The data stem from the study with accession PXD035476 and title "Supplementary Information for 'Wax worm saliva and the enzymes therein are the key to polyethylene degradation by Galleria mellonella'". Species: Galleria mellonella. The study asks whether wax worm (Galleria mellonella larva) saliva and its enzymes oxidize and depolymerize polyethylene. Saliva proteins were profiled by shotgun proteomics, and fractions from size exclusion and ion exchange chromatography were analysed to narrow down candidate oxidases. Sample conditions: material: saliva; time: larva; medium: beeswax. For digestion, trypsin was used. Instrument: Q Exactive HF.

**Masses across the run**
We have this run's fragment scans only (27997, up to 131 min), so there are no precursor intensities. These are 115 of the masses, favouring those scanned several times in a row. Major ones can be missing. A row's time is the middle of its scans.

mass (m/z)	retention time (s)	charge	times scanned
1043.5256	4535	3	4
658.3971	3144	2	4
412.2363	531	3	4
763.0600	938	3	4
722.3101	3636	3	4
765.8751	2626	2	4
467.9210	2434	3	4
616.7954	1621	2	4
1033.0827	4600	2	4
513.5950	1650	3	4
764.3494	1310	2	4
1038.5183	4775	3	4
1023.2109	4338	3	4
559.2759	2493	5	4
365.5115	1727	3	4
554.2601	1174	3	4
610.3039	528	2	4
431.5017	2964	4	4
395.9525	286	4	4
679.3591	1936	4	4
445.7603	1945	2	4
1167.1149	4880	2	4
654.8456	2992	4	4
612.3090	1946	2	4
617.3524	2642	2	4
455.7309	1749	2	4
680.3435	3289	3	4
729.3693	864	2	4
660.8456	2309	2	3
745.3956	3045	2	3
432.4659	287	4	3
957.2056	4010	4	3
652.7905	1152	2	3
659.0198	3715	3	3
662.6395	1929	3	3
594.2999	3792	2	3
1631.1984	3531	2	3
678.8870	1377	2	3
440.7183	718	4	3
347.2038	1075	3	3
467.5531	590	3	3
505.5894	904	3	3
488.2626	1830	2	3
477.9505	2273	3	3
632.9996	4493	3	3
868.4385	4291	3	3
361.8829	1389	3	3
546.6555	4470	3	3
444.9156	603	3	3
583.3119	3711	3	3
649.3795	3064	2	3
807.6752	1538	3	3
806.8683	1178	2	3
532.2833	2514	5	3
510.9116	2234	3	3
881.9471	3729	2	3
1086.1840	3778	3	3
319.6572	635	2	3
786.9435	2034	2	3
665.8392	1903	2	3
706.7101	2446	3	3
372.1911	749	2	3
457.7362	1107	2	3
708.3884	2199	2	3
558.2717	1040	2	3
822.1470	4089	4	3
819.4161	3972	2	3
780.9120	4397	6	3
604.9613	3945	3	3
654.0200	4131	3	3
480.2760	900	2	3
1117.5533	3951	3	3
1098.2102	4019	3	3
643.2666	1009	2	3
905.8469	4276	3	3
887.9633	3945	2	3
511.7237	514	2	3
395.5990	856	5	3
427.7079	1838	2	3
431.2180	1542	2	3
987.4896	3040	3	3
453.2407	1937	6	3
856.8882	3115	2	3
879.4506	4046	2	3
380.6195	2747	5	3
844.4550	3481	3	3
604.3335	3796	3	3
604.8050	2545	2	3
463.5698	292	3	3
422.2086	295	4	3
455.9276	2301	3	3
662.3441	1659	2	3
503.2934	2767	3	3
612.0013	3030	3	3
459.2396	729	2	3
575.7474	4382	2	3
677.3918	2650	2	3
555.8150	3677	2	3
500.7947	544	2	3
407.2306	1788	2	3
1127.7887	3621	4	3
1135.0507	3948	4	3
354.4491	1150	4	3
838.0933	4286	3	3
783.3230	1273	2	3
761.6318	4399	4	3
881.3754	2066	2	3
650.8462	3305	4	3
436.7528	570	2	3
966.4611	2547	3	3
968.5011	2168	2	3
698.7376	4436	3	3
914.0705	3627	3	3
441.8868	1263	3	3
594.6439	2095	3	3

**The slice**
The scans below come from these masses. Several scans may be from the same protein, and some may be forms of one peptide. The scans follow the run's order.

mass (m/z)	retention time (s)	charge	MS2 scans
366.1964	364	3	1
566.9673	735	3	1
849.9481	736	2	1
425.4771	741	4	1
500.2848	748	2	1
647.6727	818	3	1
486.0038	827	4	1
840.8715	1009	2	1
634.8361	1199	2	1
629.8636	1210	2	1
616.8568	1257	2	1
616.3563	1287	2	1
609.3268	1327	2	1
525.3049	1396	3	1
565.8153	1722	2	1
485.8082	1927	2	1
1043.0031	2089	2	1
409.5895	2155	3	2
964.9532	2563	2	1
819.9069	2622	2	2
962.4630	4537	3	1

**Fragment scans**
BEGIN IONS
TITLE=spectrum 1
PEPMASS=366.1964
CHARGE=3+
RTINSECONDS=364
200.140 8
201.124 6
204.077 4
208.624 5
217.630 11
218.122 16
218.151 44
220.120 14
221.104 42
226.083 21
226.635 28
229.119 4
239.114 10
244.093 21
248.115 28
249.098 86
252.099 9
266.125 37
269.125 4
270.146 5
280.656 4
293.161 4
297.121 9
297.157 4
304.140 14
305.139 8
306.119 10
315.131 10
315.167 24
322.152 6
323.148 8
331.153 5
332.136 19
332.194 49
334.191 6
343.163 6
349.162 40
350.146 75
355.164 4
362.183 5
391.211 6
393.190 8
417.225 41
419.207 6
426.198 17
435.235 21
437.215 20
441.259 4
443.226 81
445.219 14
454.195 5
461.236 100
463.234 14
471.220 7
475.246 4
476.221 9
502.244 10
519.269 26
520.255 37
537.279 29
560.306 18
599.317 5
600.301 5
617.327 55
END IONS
Proposed sequence: QHTIGVENAK (secure)
From: LOW QUALITY PROTEIN: uncharacterized protein LOC113519879 (LOC113519879, A0ABM3MZ11)
What each peak is: 200.140 is y2-18, 201.124 is y2-17, 218.151 is y2, 221.104 is internal-HT-18, 226.083 is internal-EN-18, 229.119 is internal-VE, 239.114 is internal-HT, 244.093 is internal-EN, 248.115 is b2-18, 249.098 is b2-17, 266.125 is b2, 280.656 is y5^2+, 297.121 is internal-ENA-18, 315.131 is internal-ENA, 315.167 is y3-17, 332.194 is y3, 343.163 is internal-VEN, 349.162 is b3-18, 350.146 is b3-17, 443.226 is y4-18, 461.236 is y4, 463.234 is b4-17, 519.269 is b5-18, 520.255 is b5-17, 537.279 is b5, 560.306 is y5, 599.317 is y6-18, 600.301 is y6-17, 617.327 is y6

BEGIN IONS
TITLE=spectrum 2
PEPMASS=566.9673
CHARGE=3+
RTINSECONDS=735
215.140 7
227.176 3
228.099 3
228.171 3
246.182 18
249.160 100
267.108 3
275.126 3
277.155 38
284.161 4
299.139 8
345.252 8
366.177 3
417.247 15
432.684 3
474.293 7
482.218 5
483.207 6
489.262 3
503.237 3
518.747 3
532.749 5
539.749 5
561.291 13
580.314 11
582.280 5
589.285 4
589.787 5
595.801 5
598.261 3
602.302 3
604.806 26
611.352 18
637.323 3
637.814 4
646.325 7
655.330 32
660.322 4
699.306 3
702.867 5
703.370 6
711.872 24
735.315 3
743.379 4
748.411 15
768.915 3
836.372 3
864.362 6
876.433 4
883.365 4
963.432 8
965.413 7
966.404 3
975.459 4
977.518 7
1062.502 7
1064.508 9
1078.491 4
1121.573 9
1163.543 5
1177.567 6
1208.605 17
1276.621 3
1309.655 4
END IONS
Proposed sequence: YLLTSGSTQHHEVVK (secure)
From: LOW QUALITY PROTEIN: uncharacterized protein LOC113519879 (LOC113519879, A0ABM3MZ11)
What each peak is: 215.140 is internal-LT, 227.176 is internal-LL, 228.171 is y2-18, 246.182 is y2, 249.160 is a2, 267.108 is internal-HE, 275.126 is internal-HH, 277.155 is b2, 345.252 is y3, 366.177 is internal-HEV, 474.293 is y4, 489.262 is y8^2+, 503.237 is internal-HHEV, 561.291 is y10^2+, 595.801 is y11-18^2+, 604.806 is y11^2+, 611.352 is y5, 646.325 is y12-18^2+, 655.330 is y12^2+, 702.867 is y13-18^2+, 703.370 is y13-18^2+ 13C, 711.872 is y13^2+, 748.411 is y6, 977.518 is y8, 1121.573 is y10, 1208.605 is y11, 1309.655 is y12

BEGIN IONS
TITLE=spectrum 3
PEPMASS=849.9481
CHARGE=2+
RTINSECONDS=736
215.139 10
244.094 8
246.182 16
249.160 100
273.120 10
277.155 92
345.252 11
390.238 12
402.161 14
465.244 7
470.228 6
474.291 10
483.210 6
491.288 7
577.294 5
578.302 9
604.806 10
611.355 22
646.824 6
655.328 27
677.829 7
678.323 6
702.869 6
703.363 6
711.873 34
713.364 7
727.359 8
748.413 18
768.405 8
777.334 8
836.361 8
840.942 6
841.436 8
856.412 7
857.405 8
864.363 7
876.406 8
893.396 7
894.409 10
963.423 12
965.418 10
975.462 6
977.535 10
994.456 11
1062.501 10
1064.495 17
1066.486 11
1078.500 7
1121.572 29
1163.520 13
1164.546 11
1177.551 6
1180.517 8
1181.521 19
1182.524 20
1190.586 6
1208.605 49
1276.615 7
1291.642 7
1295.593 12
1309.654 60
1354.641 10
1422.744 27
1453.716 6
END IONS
The same neutral mass as scan 2, in a different charge state and at about the same time. The peaks in common include scan 2's y5, y6, y10, y11, y11^2+, y12, y12^2+ and y13^2+.
Proposed sequence: YLLTSGSTQHHEVVK (secure)
From: LOW QUALITY PROTEIN: uncharacterized protein LOC113519879 (LOC113519879, A0ABM3MZ11)
What each peak is: 215.139 is internal-LT, 246.182 is y2, 249.160 is a2, 277.155 is b2, 345.252 is y3, 390.238 is b3, 465.244 is internal-HEVV, 474.291 is y4, 491.288 is b4, 604.806 is y11^2+, 611.355 is y5, 646.824 is y12-17^2+, 655.328 is y12^2+, 677.829 is b12^2+, 702.869 is y13-18^2+, 703.363 is y13-17^2+, 711.873 is y13^2+, 727.359 is b13^2+, 748.413 is y6, 768.405 is y14^2+, 840.942 is prec-18^2+, 841.436 is prec-17^2+, 1121.572 is y10, 1190.586 is y11-18, 1208.605 is y11, 1291.642 is y12-18, 1309.654 is y12, 1354.641 is b12, 1422.744 is y13, 1453.716 is b13

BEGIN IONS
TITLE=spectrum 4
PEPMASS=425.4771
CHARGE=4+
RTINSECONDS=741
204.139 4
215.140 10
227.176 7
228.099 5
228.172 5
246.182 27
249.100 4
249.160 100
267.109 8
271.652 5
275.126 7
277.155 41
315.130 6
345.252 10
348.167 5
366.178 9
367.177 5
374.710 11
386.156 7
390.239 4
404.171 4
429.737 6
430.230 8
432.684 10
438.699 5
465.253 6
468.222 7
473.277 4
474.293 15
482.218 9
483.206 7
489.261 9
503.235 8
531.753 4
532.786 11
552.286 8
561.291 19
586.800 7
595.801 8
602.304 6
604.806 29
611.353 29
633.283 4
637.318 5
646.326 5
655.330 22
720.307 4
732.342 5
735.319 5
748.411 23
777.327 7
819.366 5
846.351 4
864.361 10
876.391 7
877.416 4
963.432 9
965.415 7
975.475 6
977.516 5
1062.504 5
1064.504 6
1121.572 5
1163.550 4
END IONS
The same neutral mass as scan 2, at another charge and at about the same time. Shared peaks include scan 2's y5, y6, y8, y8^2+, y10, y10^2+, y11^2+ and y12^2+.
Proposed sequence: YLLTSGSTQHHEVVK (secure)
From: LOW QUALITY PROTEIN: uncharacterized protein LOC113519879 (LOC113519879, A0ABM3MZ11)
What each peak is: 215.140 is internal-LT, 227.176 is internal-LL, 228.172 is y2-18, 246.182 is y2, 249.100 is internal-HE-18, 249.160 is a2, 267.109 is internal-HE, 275.126 is internal-HH, 277.155 is b2, 345.252 is y3, 348.167 is internal-HEV-18, 366.178 is internal-HEV, 374.710 is y6^2+, 386.156 is internal-HHE-18, 390.239 is b3, 404.171 is internal-HHE, 429.737 is y7-18^2+, 430.230 is y7-17^2+, 473.277 is b4-18, 474.293 is y4, 489.261 is y8^2+, 503.235 is internal-HHEV, 552.286 is y10-18^2+, 561.291 is y10^2+, 595.801 is y11-18^2+, 604.806 is y11^2+, 611.353 is y5, 646.326 is y12-18^2+, 655.330 is y12^2+, 748.411 is y6, 977.516 is y8, 1121.572 is y10

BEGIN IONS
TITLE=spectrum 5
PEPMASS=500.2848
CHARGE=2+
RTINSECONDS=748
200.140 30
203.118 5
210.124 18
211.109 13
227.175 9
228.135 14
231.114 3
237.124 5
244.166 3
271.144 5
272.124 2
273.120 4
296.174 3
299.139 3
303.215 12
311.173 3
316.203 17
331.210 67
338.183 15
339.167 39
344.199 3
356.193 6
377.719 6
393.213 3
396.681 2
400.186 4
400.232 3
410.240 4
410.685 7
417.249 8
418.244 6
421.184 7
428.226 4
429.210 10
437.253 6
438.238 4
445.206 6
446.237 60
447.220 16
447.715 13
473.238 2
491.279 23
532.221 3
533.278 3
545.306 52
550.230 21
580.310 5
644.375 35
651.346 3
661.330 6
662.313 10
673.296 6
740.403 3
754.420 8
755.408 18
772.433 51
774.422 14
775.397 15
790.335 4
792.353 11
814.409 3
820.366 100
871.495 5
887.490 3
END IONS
Proposed sequence: QVQVVN(deam)GVR (secure)
From: LOW QUALITY PROTEIN: uncharacterized protein LOC113519879 (LOC113519879, A0ABM3MZ11)
What each peak is: 200.140 is a2, 210.124 is b2-18, 211.109 is b2-17, 228.135 is b2, 272.124 is internal-VN(deam)G, 331.210 is y3, 338.183 is b3-18, 339.167 is b3-17, 356.193 is b3, 428.226 is y4-18, 429.210 is y4-17, 437.253 is b4-18, 438.238 is b4-17, 446.237 is y4, 491.279 is prec-18^2+, 545.306 is y5, 644.375 is y6, 651.346 is b6-18, 755.408 is y7-17, 772.433 is y7, 871.495 is y8

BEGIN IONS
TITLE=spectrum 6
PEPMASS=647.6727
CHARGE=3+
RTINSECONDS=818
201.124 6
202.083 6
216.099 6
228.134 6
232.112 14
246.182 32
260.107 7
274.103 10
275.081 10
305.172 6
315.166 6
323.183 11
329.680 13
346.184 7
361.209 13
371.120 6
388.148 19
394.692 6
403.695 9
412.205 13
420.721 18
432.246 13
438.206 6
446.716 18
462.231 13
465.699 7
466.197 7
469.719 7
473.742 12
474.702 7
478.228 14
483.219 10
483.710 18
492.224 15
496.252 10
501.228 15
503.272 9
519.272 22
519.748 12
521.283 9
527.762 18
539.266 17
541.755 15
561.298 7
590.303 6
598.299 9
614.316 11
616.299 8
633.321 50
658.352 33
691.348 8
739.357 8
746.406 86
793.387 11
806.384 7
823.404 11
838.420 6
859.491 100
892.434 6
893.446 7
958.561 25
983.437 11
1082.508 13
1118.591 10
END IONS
Proposed sequence: HGKPTSTNC(cam)VILNSADVK (probable)
From: LOW QUALITY PROTEIN: uncharacterized protein LOC113519879 (LOC113519879, A0ABM3MZ11)
What each peak is: 202.083 is internal-NS, 216.099 is internal-TN, 228.134 is internal-LN, 232.112 is internal-C(cam)V-28, 246.182 is y2, 260.107 is internal-C(cam)V, 274.103 is internal-SAD, 275.081 is internal-NC(cam), 305.172 is b3-18, 315.166 is internal-LNS, 323.183 is b3, 346.184 is b7-18^2+, 361.209 is y3, 388.148 is internal-NSAD, 403.695 is b8-17^2+, 412.205 is b8^2+, 432.246 is y4, 483.219 is b9-18^2+, 483.710 is b9-17^2+, 492.224 is b9^2+, 501.228 is internal-PTSTN, 503.272 is b5-18, 521.283 is b5, 541.755 is b10^2+, 590.303 is b6-18, 598.299 is b11^2+, 616.299 is y6-17, 633.321 is y6, 691.348 is b7-18, 746.406 is y7, 806.384 is b8-17, 823.404 is b8, 859.491 is y8, 958.561 is y9, 983.437 is b9, 1082.508 is b10, 1118.591 is y10

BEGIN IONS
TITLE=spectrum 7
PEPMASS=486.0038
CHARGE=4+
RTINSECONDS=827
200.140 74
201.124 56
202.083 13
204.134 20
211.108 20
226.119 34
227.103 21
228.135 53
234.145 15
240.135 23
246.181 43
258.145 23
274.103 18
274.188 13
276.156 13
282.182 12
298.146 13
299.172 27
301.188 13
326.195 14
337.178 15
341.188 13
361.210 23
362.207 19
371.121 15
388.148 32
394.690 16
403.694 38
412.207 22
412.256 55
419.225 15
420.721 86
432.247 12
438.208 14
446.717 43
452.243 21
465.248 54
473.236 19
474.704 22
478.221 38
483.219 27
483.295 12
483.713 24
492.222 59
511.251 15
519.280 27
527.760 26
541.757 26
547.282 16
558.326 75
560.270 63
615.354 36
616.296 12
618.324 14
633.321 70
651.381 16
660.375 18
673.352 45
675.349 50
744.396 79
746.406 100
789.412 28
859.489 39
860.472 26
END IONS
Same neutral mass as scan 6, at another charge and at about the same time. Shared peaks include scan 6's b9^2+, b10^2+, y2, y3, y4, y6, y7 and y8.
Proposed sequence: HGKPTSTNC(cam)VILNSADVK (secure)
From: LOW QUALITY PROTEIN: uncharacterized protein LOC113519879 (LOC113519879, A0ABM3MZ11)
What each peak is: 246.181 is y2, 274.103 is internal-SAD, 361.210 is y3, 388.148 is internal-NSAD, 403.694 is b8-17^2+, 412.207 is b8^2+, 432.247 is y4, 483.219 is b9-18^2+, 483.713 is b9-17^2+, 492.222 is b9^2+, 519.280 is y5, 541.757 is b10^2+, 616.296 is y6-17, 633.321 is y6, 746.406 is y7, 859.489 is y8

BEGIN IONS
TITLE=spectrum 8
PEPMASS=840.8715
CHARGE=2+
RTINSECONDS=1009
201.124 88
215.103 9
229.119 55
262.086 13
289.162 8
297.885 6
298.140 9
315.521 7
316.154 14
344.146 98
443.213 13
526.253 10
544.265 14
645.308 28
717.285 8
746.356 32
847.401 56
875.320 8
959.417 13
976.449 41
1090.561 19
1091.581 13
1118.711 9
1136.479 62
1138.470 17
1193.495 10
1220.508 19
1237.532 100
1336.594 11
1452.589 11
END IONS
Proposed sequence: DIDVTC(cam)ETTNQNNR at M+1 (secure)
From: LOW QUALITY PROTEIN: uncharacterized protein LOC113519879 (LOC113519879, A0ABM3MZ11)
What each peak is: 201.124 is a2, 215.103 is internal-DV, 229.119 is b2, 262.086 is internal-TC(cam), 289.162 is y2, 316.154 is a3, 344.146 is b3, 443.213 is b4, 526.253 is b5-18, 544.265 is b5, 645.308 is y5, 746.356 is y6, 847.401 is y7, 959.417 is y8-17, 976.449 is y8, 1136.479 is y9, 1220.508 is y10-17, 1237.532 is y10, 1336.594 is y11

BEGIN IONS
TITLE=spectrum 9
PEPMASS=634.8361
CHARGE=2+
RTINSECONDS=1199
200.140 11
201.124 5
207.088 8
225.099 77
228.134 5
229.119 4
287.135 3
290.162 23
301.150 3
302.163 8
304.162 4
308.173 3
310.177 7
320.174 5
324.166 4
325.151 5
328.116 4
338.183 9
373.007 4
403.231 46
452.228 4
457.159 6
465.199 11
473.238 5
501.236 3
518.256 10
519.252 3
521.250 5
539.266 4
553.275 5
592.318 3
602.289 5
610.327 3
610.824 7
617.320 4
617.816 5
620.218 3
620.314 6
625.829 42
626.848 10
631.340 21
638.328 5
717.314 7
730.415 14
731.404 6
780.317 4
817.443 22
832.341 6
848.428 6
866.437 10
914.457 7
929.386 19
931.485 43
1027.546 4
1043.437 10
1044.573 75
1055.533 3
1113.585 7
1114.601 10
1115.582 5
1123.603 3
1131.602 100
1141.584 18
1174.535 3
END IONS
Proposed sequence: HSLNSVIDVER (secure)
From: LOW QUALITY PROTEIN: uncharacterized protein LOC113519879 (LOC113519879, A0ABM3MZ11)
What each peak is: 200.140 is internal-LN-28, 201.124 is internal-SL, 207.088 is b2-18, 225.099 is b2, 228.134 is internal-LN, 229.119 is internal-ID, 287.135 is y2-17, 301.150 is internal-NSV, 304.162 is y2, 320.174 is b3-18, 338.183 is b3, 403.231 is y3, 452.228 is b4, 501.236 is y4-17, 518.256 is y4, 521.250 is b5-18, 620.314 is b6-18, 625.829 is prec-18^2+, 631.340 is y5, 638.328 is b6, 730.415 is y6, 817.443 is y7, 848.428 is b8-18, 866.437 is b8, 914.457 is y8-17, 931.485 is y8, 1027.546 is y9-17, 1044.573 is y9, 1113.585 is y10-18, 1131.602 is y10

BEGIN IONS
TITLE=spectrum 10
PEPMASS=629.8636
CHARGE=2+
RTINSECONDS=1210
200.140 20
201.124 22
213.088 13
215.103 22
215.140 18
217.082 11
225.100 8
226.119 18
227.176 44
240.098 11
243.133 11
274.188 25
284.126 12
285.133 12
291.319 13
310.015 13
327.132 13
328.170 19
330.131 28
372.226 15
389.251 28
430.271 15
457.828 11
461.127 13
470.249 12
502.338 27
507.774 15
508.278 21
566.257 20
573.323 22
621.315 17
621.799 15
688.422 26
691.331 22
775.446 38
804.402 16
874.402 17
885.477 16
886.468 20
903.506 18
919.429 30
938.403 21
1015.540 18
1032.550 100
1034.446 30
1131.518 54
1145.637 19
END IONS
Proposed sequence: IIEQSWLNKK (secure)
From: LOW QUALITY PROTEIN: uncharacterized protein LOC113519879 (LOC113519879, A0ABM3MZ11)
What each peak is: 215.140 is internal-IE-28, 227.176 is b2, 243.133 is internal-IE, 372.226 is y3-17, 389.251 is y3, 502.338 is y4, 507.774 is y8-18^2+, 573.323 is y9^2+, 688.422 is y5, 775.446 is y6, 903.506 is y7, 1032.550 is y8, 1145.637 is y9

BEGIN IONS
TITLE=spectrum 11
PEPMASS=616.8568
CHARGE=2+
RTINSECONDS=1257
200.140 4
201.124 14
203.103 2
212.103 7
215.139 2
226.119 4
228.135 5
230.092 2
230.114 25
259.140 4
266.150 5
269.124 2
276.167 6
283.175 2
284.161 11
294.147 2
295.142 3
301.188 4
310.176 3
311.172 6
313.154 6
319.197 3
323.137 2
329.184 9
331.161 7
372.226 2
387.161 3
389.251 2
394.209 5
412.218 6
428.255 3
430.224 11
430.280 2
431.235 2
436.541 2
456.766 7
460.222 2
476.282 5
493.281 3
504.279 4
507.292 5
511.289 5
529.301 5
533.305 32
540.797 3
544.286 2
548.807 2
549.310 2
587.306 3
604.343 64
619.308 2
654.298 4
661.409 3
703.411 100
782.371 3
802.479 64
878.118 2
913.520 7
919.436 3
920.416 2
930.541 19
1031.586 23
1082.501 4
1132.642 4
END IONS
Proposed sequence: VTTQVVAGSLTR at M+1 (secure)
From: LOW QUALITY PROTEIN: uncharacterized protein LOC113519879 (LOC113519879, A0ABM3MZ11)
What each peak is: 200.140 is internal-QV-28, 201.124 is b2, 203.103 is internal-TT, 212.103 is internal-TQ-18, 215.139 is internal-LT, 228.135 is internal-QV, 230.114 is internal-TQ, 259.140 is y2-17, 276.167 is y2, 284.161 is b3-18, 311.172 is internal-TQV-18, 329.184 is internal-TQV, 331.161 is internal-TTQ, 372.226 is y3-17, 389.251 is y3, 412.218 is b4-18, 456.766 is y9-18^2+, 476.282 is y4, 507.292 is y10-18^2+, 511.289 is b5-18, 529.301 is b5, 533.305 is y5, 604.343 is y6, 703.411 is y7, 802.479 is y8, 913.520 is y9-17, 930.541 is y9, 1031.586 is y10, 1132.642 is y11

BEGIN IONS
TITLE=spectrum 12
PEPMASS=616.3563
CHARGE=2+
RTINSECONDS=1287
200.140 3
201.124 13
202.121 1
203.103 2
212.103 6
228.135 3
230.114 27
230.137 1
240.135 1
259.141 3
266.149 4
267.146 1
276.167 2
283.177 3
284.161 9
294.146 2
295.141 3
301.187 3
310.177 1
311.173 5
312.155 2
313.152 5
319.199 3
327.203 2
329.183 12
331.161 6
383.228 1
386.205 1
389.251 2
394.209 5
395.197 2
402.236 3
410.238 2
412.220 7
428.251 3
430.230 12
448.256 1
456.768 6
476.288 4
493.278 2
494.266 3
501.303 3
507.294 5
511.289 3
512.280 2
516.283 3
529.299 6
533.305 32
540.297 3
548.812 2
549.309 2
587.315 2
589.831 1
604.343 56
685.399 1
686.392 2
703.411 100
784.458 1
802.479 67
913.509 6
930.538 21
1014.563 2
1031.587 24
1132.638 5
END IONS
Proposed sequence: VTTQVVAGSLTR (secure)
From: LOW QUALITY PROTEIN: uncharacterized protein LOC113519879 (LOC113519879, A0ABM3MZ11)
What each peak is: 200.140 is internal-QV-28, 201.124 is b2, 202.121 is internal-TQ-28, 203.103 is internal-TT, 212.103 is internal-TQ-18, 228.135 is internal-QV, 230.114 is internal-TQ, 259.141 is y2-17, 276.167 is y2, 284.161 is b3-18, 311.173 is internal-TQV-18, 313.152 is internal-TTQ-18, 327.203 is internal-QVV, 329.183 is internal-TQV, 331.161 is internal-TTQ, 389.251 is y3, 402.236 is a4, 412.220 is b4-18, 428.251 is internal-TQVV, 430.230 is b4, 456.768 is y9-18^2+, 476.288 is y4, 501.303 is a5, 507.294 is y10-18^2+, 511.289 is b5-18, 516.283 is y5-17, 529.299 is b5, 533.305 is y5, 587.315 is y6-17, 604.343 is y6, 685.399 is y7-18, 703.411 is y7, 802.479 is y8, 913.509 is y9-17, 930.538 is y9, 1014.563 is y10-17, 1031.587 is y10, 1132.638 is y11

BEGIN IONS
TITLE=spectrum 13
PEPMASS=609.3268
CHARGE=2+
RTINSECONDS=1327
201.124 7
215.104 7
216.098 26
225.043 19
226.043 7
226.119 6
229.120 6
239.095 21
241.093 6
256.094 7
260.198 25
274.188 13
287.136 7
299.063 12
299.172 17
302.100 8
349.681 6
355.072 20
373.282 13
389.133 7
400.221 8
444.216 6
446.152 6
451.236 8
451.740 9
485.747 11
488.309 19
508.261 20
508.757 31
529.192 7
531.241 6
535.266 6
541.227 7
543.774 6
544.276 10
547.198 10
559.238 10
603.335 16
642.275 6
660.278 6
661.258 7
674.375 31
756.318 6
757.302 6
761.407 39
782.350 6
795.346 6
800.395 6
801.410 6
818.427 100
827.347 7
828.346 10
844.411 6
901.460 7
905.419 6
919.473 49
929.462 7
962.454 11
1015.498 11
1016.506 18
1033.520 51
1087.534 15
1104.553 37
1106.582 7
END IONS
Proposed sequence: IANTGSADDILK (secure)
From: LOW QUALITY PROTEIN: uncharacterized protein LOC113519879 (LOC113519879, A0ABM3MZ11)
What each peak is: 201.124 is internal-DI-28, 216.098 is internal-NT, 229.120 is internal-DI, 260.198 is y2, 287.136 is internal-ANT, 299.172 is b3, 302.100 is internal-ADD, 373.282 is y3, 389.133 is internal-SADD, 400.221 is b4, 451.236 is y9-18^2+, 488.309 is y4, 508.261 is y10-18^2+, 543.774 is y11-18^2+, 544.276 is b6, 603.335 is y5, 674.375 is y6, 761.407 is y7, 818.427 is y8, 828.346 is b9-17, 901.460 is y9-18, 919.473 is y9, 1033.520 is y10, 1087.534 is y11-17, 1104.553 is y11

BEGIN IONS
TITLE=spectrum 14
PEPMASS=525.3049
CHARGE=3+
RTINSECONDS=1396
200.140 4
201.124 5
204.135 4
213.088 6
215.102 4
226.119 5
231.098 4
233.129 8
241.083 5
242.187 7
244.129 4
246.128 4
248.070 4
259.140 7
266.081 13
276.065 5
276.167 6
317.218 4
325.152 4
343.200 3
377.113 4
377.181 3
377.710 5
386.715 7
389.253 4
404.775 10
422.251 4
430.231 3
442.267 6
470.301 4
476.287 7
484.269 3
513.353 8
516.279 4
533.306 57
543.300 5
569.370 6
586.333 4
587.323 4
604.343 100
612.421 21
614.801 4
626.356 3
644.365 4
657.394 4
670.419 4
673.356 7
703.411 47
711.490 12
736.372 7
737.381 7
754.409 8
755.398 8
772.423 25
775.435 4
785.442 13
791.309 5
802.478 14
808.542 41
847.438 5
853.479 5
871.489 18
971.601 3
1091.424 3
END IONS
Against scan 12, the neutral mass is about 342.19 Da heavier. Recurring here: scan 12's y2, y3, y4, y5, y6, y7 and y8. Shifted by that mass: scan 12's b4 to 772.423 (b7 here), b5 to 871.489 (b8 here).
Proposed sequence: VDKVTTQVVAGSLTR (secure)
From: LOW QUALITY PROTEIN: uncharacterized protein LOC113519879 (LOC113519879, A0ABM3MZ11)
What each peak is: 201.124 is internal-VT, 215.102 is b2, 244.129 is internal-DK, 259.140 is y2-17, 276.167 is y2, 343.200 is b3, 377.710 is b7-18^2+, 386.715 is b7^2+, 389.253 is y3, 430.231 is internal-VTTQ, 442.267 is b4, 476.287 is y4, 516.279 is y5-17, 533.306 is y5, 586.333 is y6-18, 587.323 is y6-17, 604.343 is y6, 626.356 is b6-18, 644.365 is b6, 703.411 is y7, 754.409 is b7-18, 755.398 is b7-17, 772.423 is b7, 802.478 is y8, 853.479 is b8-18, 871.489 is b8

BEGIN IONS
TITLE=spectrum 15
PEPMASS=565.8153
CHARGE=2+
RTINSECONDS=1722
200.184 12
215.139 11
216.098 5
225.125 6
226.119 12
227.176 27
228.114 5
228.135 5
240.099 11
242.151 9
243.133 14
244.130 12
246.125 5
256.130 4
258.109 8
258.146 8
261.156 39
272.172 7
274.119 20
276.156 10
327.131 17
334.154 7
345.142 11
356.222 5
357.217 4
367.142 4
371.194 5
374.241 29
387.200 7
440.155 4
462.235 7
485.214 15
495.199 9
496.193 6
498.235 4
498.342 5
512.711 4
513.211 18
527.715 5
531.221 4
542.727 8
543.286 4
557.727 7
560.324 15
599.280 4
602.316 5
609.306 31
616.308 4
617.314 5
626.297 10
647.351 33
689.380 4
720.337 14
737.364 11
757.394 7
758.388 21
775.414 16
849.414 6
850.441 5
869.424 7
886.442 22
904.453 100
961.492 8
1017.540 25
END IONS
Compared with scan 10, this peptide measures about 128.10 Da lighter. Shared peaks include that scan's b2. Moved by the same mass: scan 10's y3 to 261.156 (y2 here), y4 to 374.241 (y3 here), y5 to 560.324 (y4 here), y6 to 647.351 (y5 here), y7 to 775.414 (y6 here).
Proposed sequence: IIEQSWLNK (secure)
From: LOW QUALITY PROTEIN: uncharacterized protein LOC113519879 (LOC113519879, A0ABM3MZ11)
What each peak is: 215.139 is internal-IE-28, 216.098 is internal-QS, 225.125 is internal-IE-18, 227.176 is b2, 228.135 is internal-LN, 240.099 is internal-EQ-18, 243.133 is internal-IE, 244.130 is y2-17, 246.125 is internal-SW-28, 258.109 is internal-EQ, 261.156 is y2, 274.119 is internal-SW, 327.131 is internal-EQS-18, 345.142 is internal-EQS, 356.222 is b3, 357.217 is y3-17, 371.194 is internal-IEQ, 374.241 is y3, 531.221 is internal-EQSW, 543.286 is y4-17, 560.324 is y4, 647.351 is y5, 757.394 is b6, 758.388 is y6-17, 775.414 is y6, 886.442 is y7-18, 904.453 is y7, 1017.540 is y8

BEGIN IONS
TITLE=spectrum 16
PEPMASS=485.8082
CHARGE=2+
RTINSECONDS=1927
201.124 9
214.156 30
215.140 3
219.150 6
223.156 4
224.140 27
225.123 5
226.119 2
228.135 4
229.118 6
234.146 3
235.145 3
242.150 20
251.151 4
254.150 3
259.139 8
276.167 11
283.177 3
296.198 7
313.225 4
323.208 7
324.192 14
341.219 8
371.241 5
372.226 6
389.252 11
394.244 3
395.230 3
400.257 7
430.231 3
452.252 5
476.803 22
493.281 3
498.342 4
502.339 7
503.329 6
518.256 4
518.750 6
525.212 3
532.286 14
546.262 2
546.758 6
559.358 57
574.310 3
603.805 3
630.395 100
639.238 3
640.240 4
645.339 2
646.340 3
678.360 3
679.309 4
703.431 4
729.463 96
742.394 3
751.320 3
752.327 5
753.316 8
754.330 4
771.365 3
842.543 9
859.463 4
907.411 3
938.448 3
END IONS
Proposed sequence: QLVAGLLTR (secure)
From: LOW QUALITY PROTEIN: uncharacterized protein LOC113519879 (LOC113519879, A0ABM3MZ11)
What each peak is: 214.156 is a2, 215.140 is internal-LT, 224.140 is b2-18, 225.123 is b2-17, 228.135 is internal-VAG, 242.150 is b2, 259.139 is y2-17, 276.167 is y2, 313.225 is a3, 323.208 is b3-18, 324.192 is b3-17, 341.219 is b3, 371.241 is y3-18, 372.226 is y3-17, 389.252 is y3, 394.244 is b4-18, 395.230 is b4-17, 452.252 is b5-17, 476.803 is prec-18^2+, 502.339 is y4, 559.358 is y5, 630.395 is y6, 729.463 is y7, 842.543 is y8

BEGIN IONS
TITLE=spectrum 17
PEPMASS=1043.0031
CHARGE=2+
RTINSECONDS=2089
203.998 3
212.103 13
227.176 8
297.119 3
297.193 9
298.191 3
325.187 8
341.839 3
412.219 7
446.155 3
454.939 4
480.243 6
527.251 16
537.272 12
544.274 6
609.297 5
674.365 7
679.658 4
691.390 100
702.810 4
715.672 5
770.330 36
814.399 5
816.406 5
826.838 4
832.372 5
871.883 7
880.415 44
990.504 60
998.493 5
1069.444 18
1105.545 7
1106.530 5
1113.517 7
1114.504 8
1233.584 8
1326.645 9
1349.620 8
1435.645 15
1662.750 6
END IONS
Proposed sequence: (pyro)-QTIPGGLSDQDPSDPQYKR (secure)
From: LOW QUALITY PROTEIN: uncharacterized protein LOC113519879 (LOC113519879, A0ABM3MZ11)
What each peak is: 212.103 is internal-PGG, 325.187 is internal-IPGG, 412.219 is internal-PGGLS, 446.155 is internal-SDQD, 480.243 is b5, 537.272 is b6, 674.365 is y5-17, 691.390 is y5, 880.415 is y16^2+, 990.504 is y8, 1105.545 is y9, 1233.584 is y10, 1435.645 is y12, 1662.750 is y15

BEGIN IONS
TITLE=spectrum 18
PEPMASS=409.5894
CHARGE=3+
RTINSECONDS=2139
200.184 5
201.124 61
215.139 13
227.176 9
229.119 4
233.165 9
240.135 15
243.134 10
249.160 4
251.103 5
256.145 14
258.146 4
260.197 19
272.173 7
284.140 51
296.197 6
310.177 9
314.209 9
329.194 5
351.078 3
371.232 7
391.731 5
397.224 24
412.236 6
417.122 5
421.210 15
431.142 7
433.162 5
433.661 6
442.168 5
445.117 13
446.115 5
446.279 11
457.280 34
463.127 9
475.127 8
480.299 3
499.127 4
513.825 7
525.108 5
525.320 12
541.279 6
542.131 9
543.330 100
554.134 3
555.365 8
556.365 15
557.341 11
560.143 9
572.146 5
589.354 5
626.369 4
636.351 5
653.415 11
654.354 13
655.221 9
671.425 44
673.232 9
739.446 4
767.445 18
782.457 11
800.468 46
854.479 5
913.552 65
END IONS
Proposed sequence: ISILEKPWIK (secure)
From: LOW QUALITY PROTEIN: uncharacterized protein LOC113519879 (LOC113519879, A0ABM3MZ11)
What each peak is: 201.124 is b2, 215.139 is internal-LE-28, 227.176 is internal-IL, 240.135 is internal-EK-18, 243.134 is internal-LE, 256.145 is internal-PW-28, 258.146 is internal-EK, 260.197 is y2, 284.140 is internal-PW, 296.197 is b3-18, 314.209 is b3, 371.232 is internal-LEK, 391.731 is y6-18^2+, 397.224 is internal-PWI, 412.236 is internal-KPW, 446.279 is y3, 457.280 is y7^2+, 513.825 is y8^2+, 525.320 is y4-18, 541.279 is internal-EKPW, 543.330 is y4, 557.341 is y9^2+, 671.425 is y5, 782.457 is y6-18, 800.468 is y6, 913.552 is y7

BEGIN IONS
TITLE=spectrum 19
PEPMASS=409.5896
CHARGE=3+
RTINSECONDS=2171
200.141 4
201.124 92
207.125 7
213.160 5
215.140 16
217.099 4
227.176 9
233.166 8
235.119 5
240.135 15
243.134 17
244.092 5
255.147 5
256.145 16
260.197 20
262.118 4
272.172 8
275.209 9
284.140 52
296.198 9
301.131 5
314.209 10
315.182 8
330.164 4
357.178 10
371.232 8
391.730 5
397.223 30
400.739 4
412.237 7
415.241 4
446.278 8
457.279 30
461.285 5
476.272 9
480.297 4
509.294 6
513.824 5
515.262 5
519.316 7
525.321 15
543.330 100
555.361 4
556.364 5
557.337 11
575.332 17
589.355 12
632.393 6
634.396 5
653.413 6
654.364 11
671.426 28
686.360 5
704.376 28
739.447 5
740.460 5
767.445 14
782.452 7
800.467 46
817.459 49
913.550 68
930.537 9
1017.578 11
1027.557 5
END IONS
The same precursor as scan 18. The peaks in common include that scan's y3, y4, y5, y6, y7, y7^2+, y8^2+ and y9^2+.
Proposed sequence: ISILEKPWIK (secure)
From: LOW QUALITY PROTEIN: uncharacterized protein LOC113519879 (LOC113519879, A0ABM3MZ11)
What each peak is: 201.124 is b2, 215.140 is internal-LE-28, 227.176 is internal-IL, 243.134 is internal-LE, 256.145 is internal-PW-28, 260.197 is y2, 272.172 is y4^2+, 284.140 is internal-PW, 296.198 is b3-18, 314.209 is b3, 371.232 is internal-LEK, 391.730 is y6-18^2+, 397.223 is internal-PWI, 400.739 is y6^2+, 412.237 is internal-KPW, 446.278 is y3, 457.279 is y7^2+, 513.824 is y8^2+, 525.321 is y4-18, 543.330 is y4, 557.337 is y9^2+, 671.426 is y5, 782.452 is y6-18, 800.467 is y6, 913.550 is y7

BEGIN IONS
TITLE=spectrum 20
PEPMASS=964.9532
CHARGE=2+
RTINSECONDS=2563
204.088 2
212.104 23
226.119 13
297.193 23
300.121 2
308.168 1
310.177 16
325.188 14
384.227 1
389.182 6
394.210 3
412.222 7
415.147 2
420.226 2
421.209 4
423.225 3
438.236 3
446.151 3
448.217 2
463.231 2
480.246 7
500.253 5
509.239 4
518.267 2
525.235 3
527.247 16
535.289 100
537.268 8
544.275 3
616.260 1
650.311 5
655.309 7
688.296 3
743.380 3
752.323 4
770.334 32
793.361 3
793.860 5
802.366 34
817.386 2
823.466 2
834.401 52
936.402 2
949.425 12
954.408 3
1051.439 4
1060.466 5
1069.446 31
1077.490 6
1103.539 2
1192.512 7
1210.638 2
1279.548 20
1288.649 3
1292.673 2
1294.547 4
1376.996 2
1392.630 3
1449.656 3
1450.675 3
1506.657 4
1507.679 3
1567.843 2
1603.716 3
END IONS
Relative to scan 17, this peptide measures about 156.10 Da lighter. The peaks in common include scan 17's b5 and b6. Moved by the same mass: that scan's y5 to 535.289 (y4 here), y8 to 834.401 (y7 here), y9 to 949.425 (y8 here), y10 to 1077.490 (y9 here), y12 to 1279.548 (y11 here).
Proposed sequence: (pyro)-QTIPGGLSDQDPSDPQYK (secure)
From: LOW QUALITY PROTEIN: uncharacterized protein LOC113519879 (LOC113519879, A0ABM3MZ11)
What each peak is: 212.104 is internal-PGG, 226.119 is internal-PQ, 300.121 is internal-DPS, 310.177 is y2, 325.188 is internal-IPGG, 389.182 is internal-PQY, 412.222 is internal-PGGLS, 415.147 is internal-DPSD, 420.226 is y3-18, 421.209 is y3-17, 423.225 is b4, 438.236 is y3, 446.151 is internal-SDQD, 480.246 is b5, 518.267 is y4-17, 525.235 is internal-PSDPQ, 527.247 is internal-PGGLSD, 535.289 is y4, 537.268 is b6, 650.311 is y5, 688.296 is internal-PSDPQY, 793.361 is y15-18^2+, 793.860 is y15-17^2+, 802.366 is y15^2+, 834.401 is y7, 949.425 is y8, 1060.466 is y9-17, 1077.490 is y9, 1192.512 is y10, 1279.548 is y11, 1392.630 is y12, 1449.656 is y13, 1506.657 is y14, 1603.716 is y15

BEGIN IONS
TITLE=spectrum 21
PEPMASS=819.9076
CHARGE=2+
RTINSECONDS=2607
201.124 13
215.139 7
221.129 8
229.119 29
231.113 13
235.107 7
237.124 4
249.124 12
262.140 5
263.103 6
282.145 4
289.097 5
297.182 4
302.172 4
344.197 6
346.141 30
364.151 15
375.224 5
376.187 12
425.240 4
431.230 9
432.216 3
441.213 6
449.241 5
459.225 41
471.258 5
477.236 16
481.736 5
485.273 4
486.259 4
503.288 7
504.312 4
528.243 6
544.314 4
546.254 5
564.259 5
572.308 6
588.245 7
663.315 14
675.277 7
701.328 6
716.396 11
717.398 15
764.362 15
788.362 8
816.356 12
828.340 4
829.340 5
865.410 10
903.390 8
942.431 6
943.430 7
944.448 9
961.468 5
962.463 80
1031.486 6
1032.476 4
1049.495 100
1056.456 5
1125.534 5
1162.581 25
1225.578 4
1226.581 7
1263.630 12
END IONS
Proposed sequence: IDFTISPTTC(cam)QLDK (secure)
From: LOW QUALITY PROTEIN: uncharacterized protein LOC113519879 (LOC113519879, A0ABM3MZ11)
What each peak is: 201.124 is a2, 215.139 is internal-TI, 221.129 is internal-FT-28, 229.119 is b2, 231.113 is internal-FT-18, 235.107 is internal-DF-28, 249.124 is internal-FT, 262.140 is y2, 263.103 is internal-DF, 289.097 is internal-C(cam)Q, 302.172 is internal-TIS, 346.141 is internal-DFT-18, 364.151 is internal-DFT, 375.224 is y3, 376.187 is b3, 449.241 is a4, 459.225 is b4-18, 477.236 is b4, 481.736 is y8^2+, 485.273 is y4-18, 486.259 is y4-17, 503.288 is y4, 572.308 is b5-18, 588.245 is internal-PTTC(cam)Q, 663.315 is y5, 701.328 is internal-PTTC(cam)QL, 764.362 is y6, 865.410 is y7, 944.448 is y8-18, 962.463 is y8, 1031.486 is y9-18, 1032.476 is y9-17, 1049.495 is y9, 1162.581 is y10, 1263.630 is y11

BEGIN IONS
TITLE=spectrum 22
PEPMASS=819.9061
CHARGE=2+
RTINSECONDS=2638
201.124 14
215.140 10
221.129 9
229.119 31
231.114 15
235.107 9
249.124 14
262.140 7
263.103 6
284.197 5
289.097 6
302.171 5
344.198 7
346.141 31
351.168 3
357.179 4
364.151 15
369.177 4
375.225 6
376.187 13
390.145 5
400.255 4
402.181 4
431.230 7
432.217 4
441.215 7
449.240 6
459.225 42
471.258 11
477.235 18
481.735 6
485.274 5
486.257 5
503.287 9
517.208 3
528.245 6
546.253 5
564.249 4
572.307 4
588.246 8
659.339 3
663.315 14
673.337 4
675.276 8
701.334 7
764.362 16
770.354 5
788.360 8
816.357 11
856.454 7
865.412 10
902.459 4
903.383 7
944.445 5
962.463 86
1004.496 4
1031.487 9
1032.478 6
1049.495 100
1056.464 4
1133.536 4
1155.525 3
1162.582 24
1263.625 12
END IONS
The same precursor as scan 21. Shared peaks include scan 21's y5, y6, y7, y8, y8^2+, y9, y10 and y11.
Proposed sequence: IDFTISPTTC(cam)QLDK (secure)
From: LOW QUALITY PROTEIN: uncharacterized protein LOC113519879 (LOC113519879, A0ABM3MZ11)
What each peak is: 201.124 is a2, 215.140 is internal-TI, 221.129 is internal-FT-28, 229.119 is b2, 231.114 is internal-FT-18, 235.107 is internal-DF-28, 249.124 is internal-FT, 262.140 is y2, 263.103 is internal-DF, 289.097 is internal-C(cam)Q, 302.171 is internal-TIS, 346.141 is internal-DFT-18, 357.179 is internal-QLD, 364.151 is internal-DFT, 375.225 is y3, 376.187 is b3, 390.145 is internal-TC(cam)Q, 402.181 is internal-C(cam)QL, 449.240 is a4, 459.225 is b4-18, 477.235 is b4, 481.735 is y8^2+, 485.274 is y4-18, 486.257 is y4-17, 503.287 is y4, 517.208 is internal-C(cam)QLD, 572.307 is b5-18, 588.246 is internal-PTTC(cam)Q, 659.339 is b6-18, 663.315 is y5, 701.334 is internal-PTTC(cam)QL, 764.362 is y6, 865.412 is y7, 944.445 is y8-18, 962.463 is y8, 1031.487 is y9-18, 1032.478 is y9-17, 1049.495 is y9, 1162.582 is y10, 1263.625 is y11

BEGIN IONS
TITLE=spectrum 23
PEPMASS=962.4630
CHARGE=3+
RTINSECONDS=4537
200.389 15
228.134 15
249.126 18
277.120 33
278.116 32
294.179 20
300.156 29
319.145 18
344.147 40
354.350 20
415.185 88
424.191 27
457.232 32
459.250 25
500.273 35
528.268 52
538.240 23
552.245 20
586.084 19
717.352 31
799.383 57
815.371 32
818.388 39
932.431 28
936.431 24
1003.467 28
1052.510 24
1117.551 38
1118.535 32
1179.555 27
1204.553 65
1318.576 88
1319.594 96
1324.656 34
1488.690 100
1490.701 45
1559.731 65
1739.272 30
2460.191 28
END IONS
Proposed sequence: AIDDLINFFEFAGINSNANTGSNFHR at M+1 (favoured); or AIDDLIN(deam)FFEFAGINSNANTGSNFHR (outside chance)
From: LOW QUALITY PROTEIN: uncharacterized protein LOC113519879 (LOC113519879, A0ABM3MZ11)
What each peak is (best match): 228.134 is internal-IN, 249.126 is internal-FE-28, 277.120 is internal-FE, 300.156 is b3, 344.147 is internal-IDD, 415.185 is b4, 457.232 is internal-IDDL, 459.250 is y3, 500.273 is a5, 528.268 is b5, 717.352 is y6, 818.388 is y7, 932.431 is y8, 1003.467 is y9, 1204.553 is y11, 1318.576 is y12, 1488.690 is y14, 1559.731 is y15

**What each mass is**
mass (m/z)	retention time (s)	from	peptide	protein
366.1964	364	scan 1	QHTIGVENAK	LOW QUALITY PROTEIN: uncharacterized protein LOC113519879 (A0ABM3MZ11)
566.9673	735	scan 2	YLLTSGSTQHHEVVK	LOW QUALITY PROTEIN: uncharacterized protein LOC113519879 (A0ABM3MZ11)
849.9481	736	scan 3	YLLTSGSTQHHEVVK	LOW QUALITY PROTEIN: uncharacterized protein LOC113519879 (A0ABM3MZ11)
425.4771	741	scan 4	YLLTSGSTQHHEVVK	LOW QUALITY PROTEIN: uncharacterized protein LOC113519879 (A0ABM3MZ11)
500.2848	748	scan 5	QVQVVN(deam)GVR	LOW QUALITY PROTEIN: uncharacterized protein LOC113519879 (A0ABM3MZ11)
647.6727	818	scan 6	HGKPTSTNC(cam)VILNSADVK	LOW QUALITY PROTEIN: uncharacterized protein LOC113519879 (A0ABM3MZ11)
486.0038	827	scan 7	HGKPTSTNC(cam)VILNSADVK	LOW QUALITY PROTEIN: uncharacterized protein LOC113519879 (A0ABM3MZ11)
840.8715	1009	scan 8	DIDVTC(cam)ETTNQNNR at M+1	LOW QUALITY PROTEIN: uncharacterized protein LOC113519879 (A0ABM3MZ11)
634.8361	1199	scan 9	HSLNSVIDVER	LOW QUALITY PROTEIN: uncharacterized protein LOC113519879 (A0ABM3MZ11)
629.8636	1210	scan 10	IIEQSWLNKK	LOW QUALITY PROTEIN: uncharacterized protein LOC113519879 (A0ABM3MZ11)
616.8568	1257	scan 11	VTTQVVAGSLTR at M+1	LOW QUALITY PROTEIN: uncharacterized protein LOC113519879 (A0ABM3MZ11)
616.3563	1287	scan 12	VTTQVVAGSLTR	LOW QUALITY PROTEIN: uncharacterized protein LOC113519879 (A0ABM3MZ11)
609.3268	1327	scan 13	IANTGSADDILK	LOW QUALITY PROTEIN: uncharacterized protein LOC113519879 (A0ABM3MZ11)
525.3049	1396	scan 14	VDKVTTQVVAGSLTR	LOW QUALITY PROTEIN: uncharacterized protein LOC113519879 (A0ABM3MZ11)
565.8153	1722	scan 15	IIEQSWLNK	LOW QUALITY PROTEIN: uncharacterized protein LOC113519879 (A0ABM3MZ11)
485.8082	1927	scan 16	QLVAGLLTR	LOW QUALITY PROTEIN: uncharacterized protein LOC113519879 (A0ABM3MZ11)
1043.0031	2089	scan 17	(pyro)-QTIPGGLSDQDPSDPQYKR	LOW QUALITY PROTEIN: uncharacterized protein LOC113519879 (A0ABM3MZ11)
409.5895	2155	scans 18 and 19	ISILEKPWIK	LOW QUALITY PROTEIN: uncharacterized protein LOC113519879 (A0ABM3MZ11)
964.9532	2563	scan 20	(pyro)-QTIPGGLSDQDPSDPQYK	LOW QUALITY PROTEIN: uncharacterized protein LOC113519879 (A0ABM3MZ11)
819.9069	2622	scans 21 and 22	IDFTISPTTC(cam)QLDK	LOW QUALITY PROTEIN: uncharacterized protein LOC113519879 (A0ABM3MZ11)
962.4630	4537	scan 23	AIDDLINFFEFAGINSNANTGSNFHR at M+1 (uncertain)	LOW QUALITY PROTEIN: uncharacterized protein LOC113519879 (A0ABM3MZ11)

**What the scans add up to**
- Scans 1, 2, 3, 4, 5, 6, 7, 8, 9, 10, 11, 12, 13, 14, 15, 16, 17, 18, 19, 20, 21, 22 and 23: 17 peptides of LOW QUALITY PROTEIN: uncharacterized protein LOC113519879 (LOC113519879, A0ABM3MZ11). These scans cover residues 208-227, 255-264, 329-340, 396-405, 427-452, 535-543, 635-696, 702-725 and 729-747 of its 3925 residues.